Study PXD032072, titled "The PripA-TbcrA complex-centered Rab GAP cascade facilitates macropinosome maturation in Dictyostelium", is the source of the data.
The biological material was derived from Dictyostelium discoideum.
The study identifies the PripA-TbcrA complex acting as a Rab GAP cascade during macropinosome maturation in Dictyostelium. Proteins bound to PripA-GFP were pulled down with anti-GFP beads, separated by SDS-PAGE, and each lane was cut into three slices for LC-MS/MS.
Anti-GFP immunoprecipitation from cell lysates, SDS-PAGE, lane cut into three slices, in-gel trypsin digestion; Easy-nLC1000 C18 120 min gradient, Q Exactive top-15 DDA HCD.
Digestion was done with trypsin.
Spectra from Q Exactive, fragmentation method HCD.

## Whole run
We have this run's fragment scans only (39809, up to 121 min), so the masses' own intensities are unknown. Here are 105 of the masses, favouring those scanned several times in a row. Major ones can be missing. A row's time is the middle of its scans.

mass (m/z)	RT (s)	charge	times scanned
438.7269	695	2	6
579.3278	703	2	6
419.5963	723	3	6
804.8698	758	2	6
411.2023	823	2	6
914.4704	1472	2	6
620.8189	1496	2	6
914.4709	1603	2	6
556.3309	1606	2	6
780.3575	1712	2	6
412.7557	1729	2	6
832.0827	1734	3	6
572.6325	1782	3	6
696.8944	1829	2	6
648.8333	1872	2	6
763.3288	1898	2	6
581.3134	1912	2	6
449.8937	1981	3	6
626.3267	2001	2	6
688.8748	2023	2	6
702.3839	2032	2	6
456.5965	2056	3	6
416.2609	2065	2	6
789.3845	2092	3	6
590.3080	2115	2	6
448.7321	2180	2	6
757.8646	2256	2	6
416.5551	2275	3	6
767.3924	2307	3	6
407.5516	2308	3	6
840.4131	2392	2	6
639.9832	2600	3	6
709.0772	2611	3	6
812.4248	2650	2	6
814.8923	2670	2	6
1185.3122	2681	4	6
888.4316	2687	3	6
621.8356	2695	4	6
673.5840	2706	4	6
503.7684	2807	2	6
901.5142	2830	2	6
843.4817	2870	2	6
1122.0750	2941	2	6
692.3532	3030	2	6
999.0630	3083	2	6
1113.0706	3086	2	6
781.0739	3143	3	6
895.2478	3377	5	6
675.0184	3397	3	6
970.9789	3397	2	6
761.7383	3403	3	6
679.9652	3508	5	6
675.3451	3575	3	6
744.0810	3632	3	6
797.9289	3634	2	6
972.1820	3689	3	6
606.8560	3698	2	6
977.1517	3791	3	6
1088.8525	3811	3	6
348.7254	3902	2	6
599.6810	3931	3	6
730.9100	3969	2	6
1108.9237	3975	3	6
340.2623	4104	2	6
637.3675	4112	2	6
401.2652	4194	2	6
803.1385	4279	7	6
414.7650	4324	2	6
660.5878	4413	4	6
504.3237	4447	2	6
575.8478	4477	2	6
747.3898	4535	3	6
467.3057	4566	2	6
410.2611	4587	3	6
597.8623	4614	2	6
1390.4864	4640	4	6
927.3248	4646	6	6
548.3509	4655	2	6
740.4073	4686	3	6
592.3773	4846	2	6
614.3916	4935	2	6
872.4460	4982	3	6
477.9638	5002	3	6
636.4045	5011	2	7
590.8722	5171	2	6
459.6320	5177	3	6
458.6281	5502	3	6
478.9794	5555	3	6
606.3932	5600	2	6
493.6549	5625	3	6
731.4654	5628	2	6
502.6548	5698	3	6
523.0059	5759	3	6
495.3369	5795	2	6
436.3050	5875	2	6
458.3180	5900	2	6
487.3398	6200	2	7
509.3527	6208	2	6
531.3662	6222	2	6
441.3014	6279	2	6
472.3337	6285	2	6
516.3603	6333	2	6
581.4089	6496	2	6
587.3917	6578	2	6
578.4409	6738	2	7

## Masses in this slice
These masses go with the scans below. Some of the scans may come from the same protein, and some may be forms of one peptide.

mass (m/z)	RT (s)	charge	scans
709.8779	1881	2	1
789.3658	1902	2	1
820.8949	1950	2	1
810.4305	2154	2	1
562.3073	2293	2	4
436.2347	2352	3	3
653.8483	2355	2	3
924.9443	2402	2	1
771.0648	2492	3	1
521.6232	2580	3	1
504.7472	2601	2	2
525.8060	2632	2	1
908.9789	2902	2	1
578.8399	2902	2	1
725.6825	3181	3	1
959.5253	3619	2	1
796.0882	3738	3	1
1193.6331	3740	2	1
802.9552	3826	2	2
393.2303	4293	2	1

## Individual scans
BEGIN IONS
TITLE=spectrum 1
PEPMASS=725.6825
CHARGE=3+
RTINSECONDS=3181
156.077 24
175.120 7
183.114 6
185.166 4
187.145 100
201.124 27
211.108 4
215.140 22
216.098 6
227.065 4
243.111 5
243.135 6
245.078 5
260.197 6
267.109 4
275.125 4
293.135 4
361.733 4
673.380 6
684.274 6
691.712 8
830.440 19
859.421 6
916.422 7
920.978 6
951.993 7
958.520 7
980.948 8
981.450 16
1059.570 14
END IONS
Ion assignments:
* 156.077 = y1
* 187.145 = a2
* 215.140 = b2
* 227.065 = internal-ED-H2O
* 243.111 = internal-NQ
* 243.135 = internal-IE
* 245.078 = internal-ED
* 267.109 = internal-EH
* 275.125 = y2-H2O
* 293.135 = y2
* 684.274 = y5
* 916.422 = y15++
* 980.948 = y16++
* 981.450 = y16++ 13C
Peptide call: TIEDLNQLQHAIDFDEHH - highly likely
Protein: Apoptosis-inducing factor 1, mitochondrial (aif, Q9GRX6)

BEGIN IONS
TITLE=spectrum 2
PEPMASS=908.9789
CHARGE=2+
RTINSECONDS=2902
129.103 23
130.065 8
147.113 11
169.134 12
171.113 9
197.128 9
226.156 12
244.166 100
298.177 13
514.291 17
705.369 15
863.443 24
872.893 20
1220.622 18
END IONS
Ion assignments:
* 129.103 = y1-H2O
* 147.113 = y1
* 169.134 = internal-PV-CO
* 171.113 = b2
* 197.128 = internal-PV
* 226.156 = y2-H2O
* 244.166 = y2
* 298.177 = internal-TPV
* 705.369 = y7
* 1220.622 = y12
Peptide call: IGETPVTTAIEGM[Oxidation]SGIPK - highly likely
Protein: 2-(3-amino-3-carboxypropyl)histidine synthase subunit 2 (dph2, B0G132)

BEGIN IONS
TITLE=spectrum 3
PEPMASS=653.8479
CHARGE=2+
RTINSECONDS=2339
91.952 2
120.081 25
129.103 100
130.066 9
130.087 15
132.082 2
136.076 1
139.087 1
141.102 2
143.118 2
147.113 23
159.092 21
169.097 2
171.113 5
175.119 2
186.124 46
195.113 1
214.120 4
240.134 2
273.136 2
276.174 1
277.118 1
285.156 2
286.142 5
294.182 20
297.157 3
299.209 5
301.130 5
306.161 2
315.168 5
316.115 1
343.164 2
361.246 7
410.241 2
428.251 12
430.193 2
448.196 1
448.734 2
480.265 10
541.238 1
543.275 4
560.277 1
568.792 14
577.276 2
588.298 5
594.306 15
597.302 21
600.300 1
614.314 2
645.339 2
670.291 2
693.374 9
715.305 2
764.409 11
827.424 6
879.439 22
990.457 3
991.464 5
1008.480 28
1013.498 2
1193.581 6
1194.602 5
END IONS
Ion assignments:
* 120.081 = F immonium
* 129.103 = y1-H2O
* 130.087 = y1-NH3
* 143.118 = a2
* 147.113 = y1
* 159.092 = W immonium
* 171.113 = b2
* 186.124 = internal-GK
* 214.120 = internal-VN
* 273.136 = internal-NW-CO
* 285.156 = internal-AVN
* 286.142 = internal-DAV
* 294.182 = y2
* 297.157 = internal-GKE-H2O
* 299.209 = b3
* 301.130 = internal-NW
* 315.168 = internal-GKE
* 316.115 = internal-EDA
* 410.241 = b4-H2O
* 428.251 = b4
* 430.193 = internal-GKED
* 448.196 = internal-NWF
* 480.265 = y3
* 543.275 = b5
* 560.277 = y9-NH3++
* 568.792 = y9++
* 577.276 = y4-NH3
* 588.298 = y10-H2O++
* 594.306 = y4
* 597.302 = y10++
* 614.314 = b6
* 693.374 = y5
* 764.409 = y6
* 827.424 = b8
* 879.439 = y7
* 991.464 = y8-NH3
* 1008.480 = y8
* 1013.498 = b9
Peptide call: IGKEDAVNWFK - almost certain
Protein: Large ribosomal subunit protein uL5 (rpl11, P16168)

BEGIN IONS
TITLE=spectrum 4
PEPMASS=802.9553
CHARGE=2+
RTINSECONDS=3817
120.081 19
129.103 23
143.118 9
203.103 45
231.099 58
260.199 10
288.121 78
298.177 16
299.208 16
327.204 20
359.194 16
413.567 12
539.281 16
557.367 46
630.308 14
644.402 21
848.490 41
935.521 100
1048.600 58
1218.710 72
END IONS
Ion assignments:
* 120.081 = F immonium
* 129.103 = y1-H2O
* 203.103 = a2
* 231.099 = b2
* 260.199 = y2
* 288.121 = b3
* 298.177 = internal-PSI
* 327.204 = internal-GVGL
* 539.281 = b6-H2O
* 557.367 = y5
* 644.402 = y6
* 848.490 = y8
* 935.521 = y9
* 1048.600 = y10
* 1218.710 = y12
Peptide call: TEGVGLISGFSPSILK - almost certain
Protein: TROVE domain-containing protein (DDB_G0281913, Q54T94)

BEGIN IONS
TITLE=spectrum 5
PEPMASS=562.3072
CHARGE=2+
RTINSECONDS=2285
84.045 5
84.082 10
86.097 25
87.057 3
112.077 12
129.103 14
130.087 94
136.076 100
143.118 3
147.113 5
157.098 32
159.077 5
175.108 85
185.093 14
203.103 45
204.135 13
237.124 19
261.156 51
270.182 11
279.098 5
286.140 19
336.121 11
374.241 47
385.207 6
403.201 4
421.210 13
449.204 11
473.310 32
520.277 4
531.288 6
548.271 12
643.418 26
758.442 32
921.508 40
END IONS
Ion assignments:
* 84.082 = K-NH3 immonium
* 86.097 = L/I immonium
* 129.103 = y1-H2O
* 130.087 = y1-NH3
* 136.076 = Y immonium
* 147.113 = y1
* 175.108 = a2
* 185.093 = b2-H2O
* 203.103 = b2
* 204.135 = y2
* 261.156 = y3
* 270.182 = internal-GIV
* 279.098 = internal-YD
* 286.140 = internal-DGI
* 336.121 = internal-YDG
* 374.241 = y4
* 385.207 = internal-DGIV
* 449.204 = internal-YDGI
* 473.310 = y5
* 643.418 = y7
* 758.442 = y8
* 921.508 = y9
Peptide call: TTYDGIVIGGK - almost certain
Protein: Large ribosomal subunit protein uL5 (rpl11, P16168)

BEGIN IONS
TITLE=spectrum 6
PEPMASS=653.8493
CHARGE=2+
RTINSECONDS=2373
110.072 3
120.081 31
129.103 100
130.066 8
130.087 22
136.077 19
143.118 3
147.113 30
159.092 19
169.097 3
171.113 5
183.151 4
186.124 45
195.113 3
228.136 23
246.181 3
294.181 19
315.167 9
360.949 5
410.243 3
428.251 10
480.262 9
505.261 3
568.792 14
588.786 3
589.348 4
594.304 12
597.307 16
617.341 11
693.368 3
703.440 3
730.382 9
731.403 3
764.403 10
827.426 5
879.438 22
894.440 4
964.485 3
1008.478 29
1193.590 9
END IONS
Same precursor as scan 3. The peaks in common include scan 3's y3, y4, y5, y6, y7, y8, y9++ and y10++.
Ion assignments:
* 120.081 = F immonium
* 129.103 = y1-H2O
* 130.087 = y1-NH3
* 143.118 = a2
* 147.113 = y1
* 159.092 = W immonium
* 171.113 = b2
* 186.124 = internal-GK
* 294.181 = y2
* 315.167 = internal-GKE
* 410.243 = b4-H2O
* 428.251 = b4
* 480.262 = y3
* 568.792 = y9++
* 588.786 = y10-NH3++
* 594.304 = y4
* 597.307 = y10++
* 693.368 = y5
* 764.403 = y6
* 827.426 = b8
* 879.438 = y7
* 1008.478 = y8
* 1193.590 = y10
Peptide call: IGKEDAVNWFK - almost certain
Protein: Large ribosomal subunit protein uL5 (rpl11, P16168)

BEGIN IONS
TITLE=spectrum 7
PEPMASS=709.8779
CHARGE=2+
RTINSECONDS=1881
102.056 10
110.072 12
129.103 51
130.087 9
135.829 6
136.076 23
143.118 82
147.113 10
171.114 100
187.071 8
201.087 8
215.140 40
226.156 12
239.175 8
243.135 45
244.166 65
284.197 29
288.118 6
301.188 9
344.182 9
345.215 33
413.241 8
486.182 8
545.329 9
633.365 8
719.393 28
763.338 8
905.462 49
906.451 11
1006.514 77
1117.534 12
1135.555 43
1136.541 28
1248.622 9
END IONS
Ion assignments:
* 102.056 = E immonium
* 129.103 = y1-H2O
* 130.087 = y1-NH3
* 143.118 = a2
* 147.113 = y1
* 171.114 = b2
* 187.071 = internal-GE
* 215.140 = internal-IT
* 226.156 = y2-H2O
* 243.135 = internal-IE
* 244.166 = y2
* 284.197 = b3
* 288.118 = internal-ETG
* 344.182 = internal-IET
* 345.215 = y3
* 413.241 = b4
* 545.329 = y5
* 719.393 = y7
* 905.462 = y9
* 1006.514 = y10
* 1117.534 = y11-H2O
* 1135.555 = y11
* 1248.622 = y12
Peptide call: AVIETGESSSITPK - almost certain
Protein: TROVE domain-containing protein (DDB_G0281913, Q54T94)

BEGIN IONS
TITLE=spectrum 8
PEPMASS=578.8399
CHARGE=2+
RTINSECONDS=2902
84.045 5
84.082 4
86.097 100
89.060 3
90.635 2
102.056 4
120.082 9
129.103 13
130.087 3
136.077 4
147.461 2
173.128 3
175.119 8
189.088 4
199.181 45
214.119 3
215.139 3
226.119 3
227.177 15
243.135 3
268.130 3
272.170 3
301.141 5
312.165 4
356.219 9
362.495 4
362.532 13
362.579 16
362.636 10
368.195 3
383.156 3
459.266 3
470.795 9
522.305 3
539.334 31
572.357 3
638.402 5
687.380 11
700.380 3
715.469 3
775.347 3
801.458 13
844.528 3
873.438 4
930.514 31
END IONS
Ion assignments:
* 84.045 = E-H2O immonium
* 86.097 = L/I immonium
* 102.056 = E immonium
* 136.077 = Y immonium
* 175.119 = y1
* 199.181 = a2
* 215.139 = internal-IE-CO
* 227.177 = b2
* 243.135 = internal-IE
* 272.170 = y2
* 312.165 = y3-NH3
* 356.219 = b3
* 522.305 = y9++
* 539.334 = y5
* 638.402 = y6
* 801.458 = y7
* 930.514 = y8
Peptide call: LIEYVPIGPR - highly likely
Protein: Vesicle-fusing ATPase (nsfA, Q75JI3)

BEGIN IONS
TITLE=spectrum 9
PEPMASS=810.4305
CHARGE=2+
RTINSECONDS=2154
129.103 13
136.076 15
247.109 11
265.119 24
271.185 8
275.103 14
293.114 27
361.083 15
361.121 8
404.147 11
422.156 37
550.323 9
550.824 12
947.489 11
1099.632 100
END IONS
Ion assignments:
* 129.103 = y1-H2O
* 136.076 = Y immonium
* 265.119 = a2
* 275.103 = b2-H2O
* 293.114 = b2
* 404.147 = b3-H2O
* 422.156 = b3
* 550.323 = y9++
* 550.824 = y9++ 13C
* 1099.632 = y9
Peptide call: EYEVPYQRPPLTK - highly likely
Protein: Apoptosis-inducing factor 1, mitochondrial (aif, Q9GRX6)

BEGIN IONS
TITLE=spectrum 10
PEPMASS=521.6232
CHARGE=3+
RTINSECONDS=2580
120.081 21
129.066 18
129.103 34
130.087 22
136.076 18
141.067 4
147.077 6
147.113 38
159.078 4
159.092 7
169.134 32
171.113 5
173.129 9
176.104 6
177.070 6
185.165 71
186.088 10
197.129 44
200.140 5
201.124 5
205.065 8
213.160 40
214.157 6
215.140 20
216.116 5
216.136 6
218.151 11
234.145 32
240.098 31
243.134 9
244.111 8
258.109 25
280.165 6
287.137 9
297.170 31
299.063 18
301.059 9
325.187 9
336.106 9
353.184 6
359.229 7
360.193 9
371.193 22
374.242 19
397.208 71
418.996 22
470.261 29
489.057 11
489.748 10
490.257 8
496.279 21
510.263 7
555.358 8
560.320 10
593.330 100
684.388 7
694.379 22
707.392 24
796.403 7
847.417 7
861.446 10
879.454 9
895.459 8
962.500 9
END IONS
Ion assignments:
* 129.103 = y1-H2O
* 130.087 = y1-NH3
* 136.076 = Y immonium
* 141.067 = internal-TG-H2O
* 147.113 = y1
* 159.078 = internal-TG
* 169.134 = internal-PV-CO
* 185.165 = a2
* 186.088 = internal-GQ
* 197.129 = internal-PV
* 213.160 = b2
* 215.140 = internal-LT
* 216.136 = y2-H2O
* 234.145 = y2
* 240.098 = internal-EQ-H2O
* 243.134 = internal-LE
* 258.109 = internal-EQ
* 287.137 = internal-TGQ
* 297.170 = y5++
* 353.184 = internal-LEQ-H2O
* 360.193 = internal-PVY
* 371.193 = internal-LEQ
* 397.208 = y3
* 470.261 = b4
* 496.279 = y4
* 593.330 = y5
* 684.388 = b6
* 694.379 = y6
* 861.446 = y8-H2O
* 879.454 = y8
* 962.500 = y9-H2O
Peptide call: VLEQLTGQTPVYSK - almost certain
Protein: Large ribosomal subunit protein uL5 (rpl11, P16168)

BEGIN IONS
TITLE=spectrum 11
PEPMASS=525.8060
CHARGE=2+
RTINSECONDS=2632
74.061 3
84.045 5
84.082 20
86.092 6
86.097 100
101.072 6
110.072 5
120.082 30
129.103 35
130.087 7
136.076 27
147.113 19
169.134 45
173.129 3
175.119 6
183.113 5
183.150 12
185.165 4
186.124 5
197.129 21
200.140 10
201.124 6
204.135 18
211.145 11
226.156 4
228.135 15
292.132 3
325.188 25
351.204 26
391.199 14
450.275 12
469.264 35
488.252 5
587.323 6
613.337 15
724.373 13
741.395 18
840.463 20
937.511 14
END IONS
Ion assignments:
* 84.045 = Q-NH3 immonium
* 84.082 = K-NH3 immonium
* 86.097 = L/I immonium
* 101.072 = Q immonium
* 120.082 = F immonium
* 129.103 = y1-H2O
* 130.087 = y1-NH3
* 136.076 = Y immonium
* 147.113 = y1
* 169.134 = internal-PV-CO
* 183.150 = a2
* 186.124 = y2-H2O
* 197.129 = internal-PV
* 200.140 = internal-VQ-CO
* 204.135 = y2
* 211.145 = b2
* 228.135 = internal-VQ
* 292.132 = internal-QY
* 325.188 = internal-PVQ
* 351.204 = y3
* 391.199 = internal-VQY
* 450.275 = y4
* 469.264 = y8++
* 488.252 = internal-PVQY
* 587.323 = internal-PVQYV
* 613.337 = y5
* 724.373 = y6-NH3
* 741.395 = y6
* 840.463 = y7
* 937.511 = y8
Peptide call: IPVQYVFGK - almost certain
Protein: 2-(3-amino-3-carboxypropyl)histidine synthase subunit 2 (dph2, B0G132)

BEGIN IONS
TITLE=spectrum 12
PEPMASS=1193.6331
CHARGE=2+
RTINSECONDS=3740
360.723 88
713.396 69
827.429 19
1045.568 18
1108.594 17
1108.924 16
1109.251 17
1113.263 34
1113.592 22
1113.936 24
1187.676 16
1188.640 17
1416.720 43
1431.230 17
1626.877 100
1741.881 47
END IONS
Ion assignments:
* 713.396 = y6
* 827.429 = y7
* 1188.640 = y10
* 1416.720 = y13
* 1626.877 = y15
* 1741.881 = y16
Peptide call: STTLEIDPINGGYVVNPELQAR - highly likely
Protein: Apoptosis-inducing factor 1, mitochondrial (aif, Q9GRX6)

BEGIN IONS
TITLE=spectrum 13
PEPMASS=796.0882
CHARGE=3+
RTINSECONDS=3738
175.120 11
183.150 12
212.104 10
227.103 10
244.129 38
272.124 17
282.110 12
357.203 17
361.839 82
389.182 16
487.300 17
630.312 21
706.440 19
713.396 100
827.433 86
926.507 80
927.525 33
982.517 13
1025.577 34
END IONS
Ion assignments:
* 175.120 = y1
* 212.104 = internal-NP
* 227.103 = internal-PE
* 272.124 = b3-H2O
* 357.203 = y6++
* 487.300 = y4
* 713.396 = y6
* 827.433 = y7
* 926.507 = y8
* 1025.577 = y9
Peptide call: STTLEIDPINGGYVVNPELQAR - highly likely
Protein: Apoptosis-inducing factor 1, mitochondrial (aif, Q9GRX6)

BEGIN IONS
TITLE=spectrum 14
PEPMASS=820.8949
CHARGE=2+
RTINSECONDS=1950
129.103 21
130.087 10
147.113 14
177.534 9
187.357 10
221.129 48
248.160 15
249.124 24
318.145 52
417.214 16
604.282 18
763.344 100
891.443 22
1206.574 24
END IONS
Ion assignments:
* 129.103 = y1-H2O
* 130.087 = y1-NH3
* 147.113 = y1
* 221.129 = a2
* 248.160 = y2
* 249.124 = b2
* 318.145 = b3-H2O
* 417.214 = b4-H2O
* 763.344 = y7
* 891.443 = y8
* 1206.574 = y10
Peptide call: TFSVWEKPSSDETK - highly likely
Protein: Apoptosis-inducing factor 1, mitochondrial (aif, Q9GRX6)

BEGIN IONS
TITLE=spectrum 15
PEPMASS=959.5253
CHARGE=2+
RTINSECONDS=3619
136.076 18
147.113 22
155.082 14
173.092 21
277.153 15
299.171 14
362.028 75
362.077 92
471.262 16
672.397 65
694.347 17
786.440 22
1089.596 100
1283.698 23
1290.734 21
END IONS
Ion assignments:
* 147.113 = y1
* 155.082 = b2-H2O
* 173.092 = b2
* 299.171 = internal-ALN
* 471.262 = b5
* 672.397 = y6
* 786.440 = y7
* 1089.596 = y10
Peptide call: TALNAASTVFGVNPSVLEK - highly likely
Protein: Myosin-2 heavy chain (mhcA, P08799)

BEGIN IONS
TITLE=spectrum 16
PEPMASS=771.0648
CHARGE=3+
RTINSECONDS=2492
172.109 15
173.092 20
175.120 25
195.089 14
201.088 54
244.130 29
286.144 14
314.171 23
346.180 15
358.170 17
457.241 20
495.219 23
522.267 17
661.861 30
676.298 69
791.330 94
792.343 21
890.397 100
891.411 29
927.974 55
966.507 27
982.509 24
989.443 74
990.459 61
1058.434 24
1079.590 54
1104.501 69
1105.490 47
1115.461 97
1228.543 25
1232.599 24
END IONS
Ion assignments:
* 175.120 = y1
* 244.130 = b3
* 314.171 = internal-DVV
* 346.180 = y3
* 358.170 = b4
* 457.241 = b5
* 661.861 = b13++
* 676.298 = y6
* 791.330 = y7
* 890.397 = y8
* 927.974 = y17++
* 966.507 = b10
* 1079.590 = b11
* 1104.501 = y10
* 1232.599 = y11
Peptide call: SGVNVHTGTLIKDVVDNSENGR - almost certain
Protein: Apoptosis-inducing factor 1, mitochondrial (aif, Q9GRX6)

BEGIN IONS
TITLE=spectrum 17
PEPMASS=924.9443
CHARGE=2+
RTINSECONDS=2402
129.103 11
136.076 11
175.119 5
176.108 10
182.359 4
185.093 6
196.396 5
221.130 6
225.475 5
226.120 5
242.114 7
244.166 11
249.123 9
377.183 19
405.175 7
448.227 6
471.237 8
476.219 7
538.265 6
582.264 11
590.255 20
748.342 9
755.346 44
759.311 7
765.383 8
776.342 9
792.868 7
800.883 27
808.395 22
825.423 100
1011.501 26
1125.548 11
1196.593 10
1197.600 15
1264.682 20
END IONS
Ion assignments:
* 129.103 = y1-H2O
* 136.076 = Y immonium
* 185.093 = internal-PS
* 221.130 = a2
* 226.120 = internal-PQ
* 242.114 = internal-PSG
* 244.166 = y2
* 249.123 = b2
* 405.175 = internal-PSGY
* 582.264 = internal-PQNNQ
* 590.255 = internal-PSGYAN
* 800.883 = y14++
* 808.395 = y7-NH3
* 825.423 = y7
* 1011.501 = y8
* 1125.548 = y9
* 1196.593 = y10
Peptide call: FTPSGYANWPQNNQPK - highly likely
Protein: Uncharacterized protein (DDB_G0290305, Q54G91)

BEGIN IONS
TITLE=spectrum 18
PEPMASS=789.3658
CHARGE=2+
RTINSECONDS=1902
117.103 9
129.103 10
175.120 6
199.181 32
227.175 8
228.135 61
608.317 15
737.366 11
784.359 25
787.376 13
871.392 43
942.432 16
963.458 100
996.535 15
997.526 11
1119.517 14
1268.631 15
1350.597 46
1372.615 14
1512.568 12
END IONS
Ion assignments:
* 175.120 = y1
* 228.135 = b2
* 608.317 = y5
* 737.366 = y6
* 963.458 = y8
* 1350.597 = y12
Peptide call: VQASNDPEEAFTNR - highly likely
Protein: Vesicle-fusing ATPase (nsfA, Q75JI3)

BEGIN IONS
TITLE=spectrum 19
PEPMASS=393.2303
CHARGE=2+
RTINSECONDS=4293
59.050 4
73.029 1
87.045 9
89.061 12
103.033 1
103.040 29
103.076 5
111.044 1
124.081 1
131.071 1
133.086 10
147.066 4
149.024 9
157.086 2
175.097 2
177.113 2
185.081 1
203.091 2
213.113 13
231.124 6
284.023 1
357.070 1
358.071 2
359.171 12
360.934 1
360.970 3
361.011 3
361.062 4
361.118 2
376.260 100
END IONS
Ion assignments: none made
Peptide call: no confident match

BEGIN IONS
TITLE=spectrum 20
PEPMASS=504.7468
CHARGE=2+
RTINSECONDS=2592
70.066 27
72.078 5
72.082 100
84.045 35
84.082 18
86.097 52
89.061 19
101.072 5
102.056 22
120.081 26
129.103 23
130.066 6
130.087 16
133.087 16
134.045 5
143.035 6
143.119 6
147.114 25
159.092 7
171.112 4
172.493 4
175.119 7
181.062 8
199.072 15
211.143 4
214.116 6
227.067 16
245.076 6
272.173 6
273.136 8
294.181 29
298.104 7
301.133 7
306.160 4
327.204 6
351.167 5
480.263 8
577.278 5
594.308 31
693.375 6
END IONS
Relative to scan 3, the neutral mass is about 298.20 Da lighter. The peaks in common include scan 3's y1, y2, y3, y4 and y5. Moved by the same mass: that scan's b5 to 245.076 (b2 here).
Ion assignments:
* 72.082 = V immonium
* 84.045 = E-H2O immonium
* 84.082 = K-NH3 immonium
* 102.056 = a1
* 120.081 = F immonium
* 129.103 = y1-H2O
* 130.087 = y1-NH3
* 143.119 = internal-AV-CO
* 147.114 = y1
* 159.092 = W immonium
* 171.112 = internal-AV
* 227.067 = b2-H2O
* 245.076 = b2
* 273.136 = internal-NW-CO
* 294.181 = y2
* 298.104 = b3-H2O
* 301.133 = internal-NW
* 480.263 = y3
* 577.278 = y4-NH3
* 594.308 = y4
* 693.375 = y5
Peptide call: EDAVNWFK - almost certain
Protein: Large ribosomal subunit protein uL5 (rpl11, P16168)

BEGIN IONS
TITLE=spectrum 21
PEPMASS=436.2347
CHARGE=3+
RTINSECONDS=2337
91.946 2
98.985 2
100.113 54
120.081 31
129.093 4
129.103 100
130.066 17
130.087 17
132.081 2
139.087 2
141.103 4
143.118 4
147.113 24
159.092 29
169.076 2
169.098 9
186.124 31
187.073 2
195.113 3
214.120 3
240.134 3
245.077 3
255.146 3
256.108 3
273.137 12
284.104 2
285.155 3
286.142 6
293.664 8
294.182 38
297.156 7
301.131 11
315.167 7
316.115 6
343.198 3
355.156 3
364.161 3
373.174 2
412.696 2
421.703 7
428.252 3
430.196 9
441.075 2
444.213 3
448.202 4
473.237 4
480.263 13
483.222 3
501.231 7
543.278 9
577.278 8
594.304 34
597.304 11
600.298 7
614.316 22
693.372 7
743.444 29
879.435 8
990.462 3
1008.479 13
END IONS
The same neutral mass as scan 3, in a different charge state and at about the same time. Shared peaks include scan 3's y1, y2, y3, y4, y5, y7, y8 and y10++.
Ion assignments:
* 120.081 = F immonium
* 129.103 = y1-H2O
* 130.087 = y1-NH3
* 141.103 = b3-H2O++
* 143.118 = a2
* 147.113 = y1
* 159.092 = W immonium
* 186.124 = internal-GK
* 187.073 = internal-DA
* 214.120 = internal-VN
* 245.077 = internal-ED
* 273.137 = internal-NW-CO
* 285.155 = internal-AVN
* 286.142 = internal-DAV
* 294.182 = y2
* 297.156 = internal-GKE-H2O
* 301.131 = internal-NW
* 315.167 = internal-GKE
* 316.115 = internal-EDA
* 373.174 = internal-KED
* 428.252 = b4
* 430.196 = internal-GKED
* 444.213 = internal-KEDA
* 448.202 = internal-NWF
* 480.263 = y3
* 543.278 = b5
* 577.278 = y4-NH3
* 594.304 = y4
* 597.304 = y10++
* 614.316 = b6
* 693.372 = y5
* 879.435 = y7
* 990.462 = y8-H2O
* 1008.479 = y8
Peptide call: IGKEDAVNWFK - almost certain
Protein: Large ribosomal subunit protein uL5 (rpl11, P16168)

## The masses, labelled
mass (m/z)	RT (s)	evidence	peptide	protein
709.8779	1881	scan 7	AVIETGESSSITPK	TROVE domain-containing protein (Q54T94)
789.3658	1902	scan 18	VQASNDPEEAFTNR	nsfA
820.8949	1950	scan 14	TFSVWEKPSSDETK	aif
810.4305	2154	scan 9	EYEVPYQRPPLTK	aif
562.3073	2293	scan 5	TTYDGIVIGGK	rpl11
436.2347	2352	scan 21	IGKEDAVNWFK	rpl11
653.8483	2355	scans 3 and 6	IGKEDAVNWFK	rpl11
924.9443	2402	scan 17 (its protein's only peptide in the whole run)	FTPSGYANWPQNNQPK	Uncharacterized protein (Q54G91) (rests on one peptide)
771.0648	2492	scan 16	SGVNVHTGTLIKDVVDNSENGR	aif
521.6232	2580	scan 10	VLEQLTGQTPVYSK	rpl11
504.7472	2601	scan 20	EDAVNWFK	rpl11
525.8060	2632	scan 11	IPVQYVFGK	dph2
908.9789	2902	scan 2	IGETPVTTAIEGM[Oxidation]SGIPK	dph2
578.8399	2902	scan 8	LIEYVPIGPR	nsfA
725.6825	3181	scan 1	TIEDLNQLQHAIDFDEHH	aif
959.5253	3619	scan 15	TALNAASTVFGVNPSVLEK	mhcA
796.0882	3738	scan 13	STTLEIDPINGGYVVNPELQAR	aif
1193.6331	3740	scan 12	STTLEIDPINGGYVVNPELQAR	aif
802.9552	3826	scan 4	TEGVGLISGFSPSILK	TROVE domain-containing protein (Q54T94)
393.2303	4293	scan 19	unknown	-

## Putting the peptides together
- Scans 1, 9, 12, 13, 14 and 16: 5 peptides of Apoptosis-inducing factor 1, mitochondrial (aif, Q9GRX6). These scans cover residues 129-141, 311-332, 363-384, 461-474 and 515-532 of its 532 residues.
- Scans 2 and 11: 2 peptides of 2-(3-amino-3-carboxypropyl)histidine synthase subunit 2 (dph2, B0G132). These scans cover residues 134-142 and 562-579 of its 588 residues.
- Scans 3, 5, 6, 10, 20 and 21: 4 peptides of Large ribosomal subunit protein uL5 (rpl11, P16168). These scans cover residues 62-75 and 180-201 of its 202 residues.
- Scans 4 and 7: 2 peptides of TROVE domain-containing protein (DDB_G0281913, Q54T94). These scans cover residues 463-492 of its 509 residues.
- Scans 8 and 18: 2 peptides of Vesicle-fusing ATPase (nsfA, Q75JI3). These scans cover residues 15-28 and 610-619 of its 738 residues.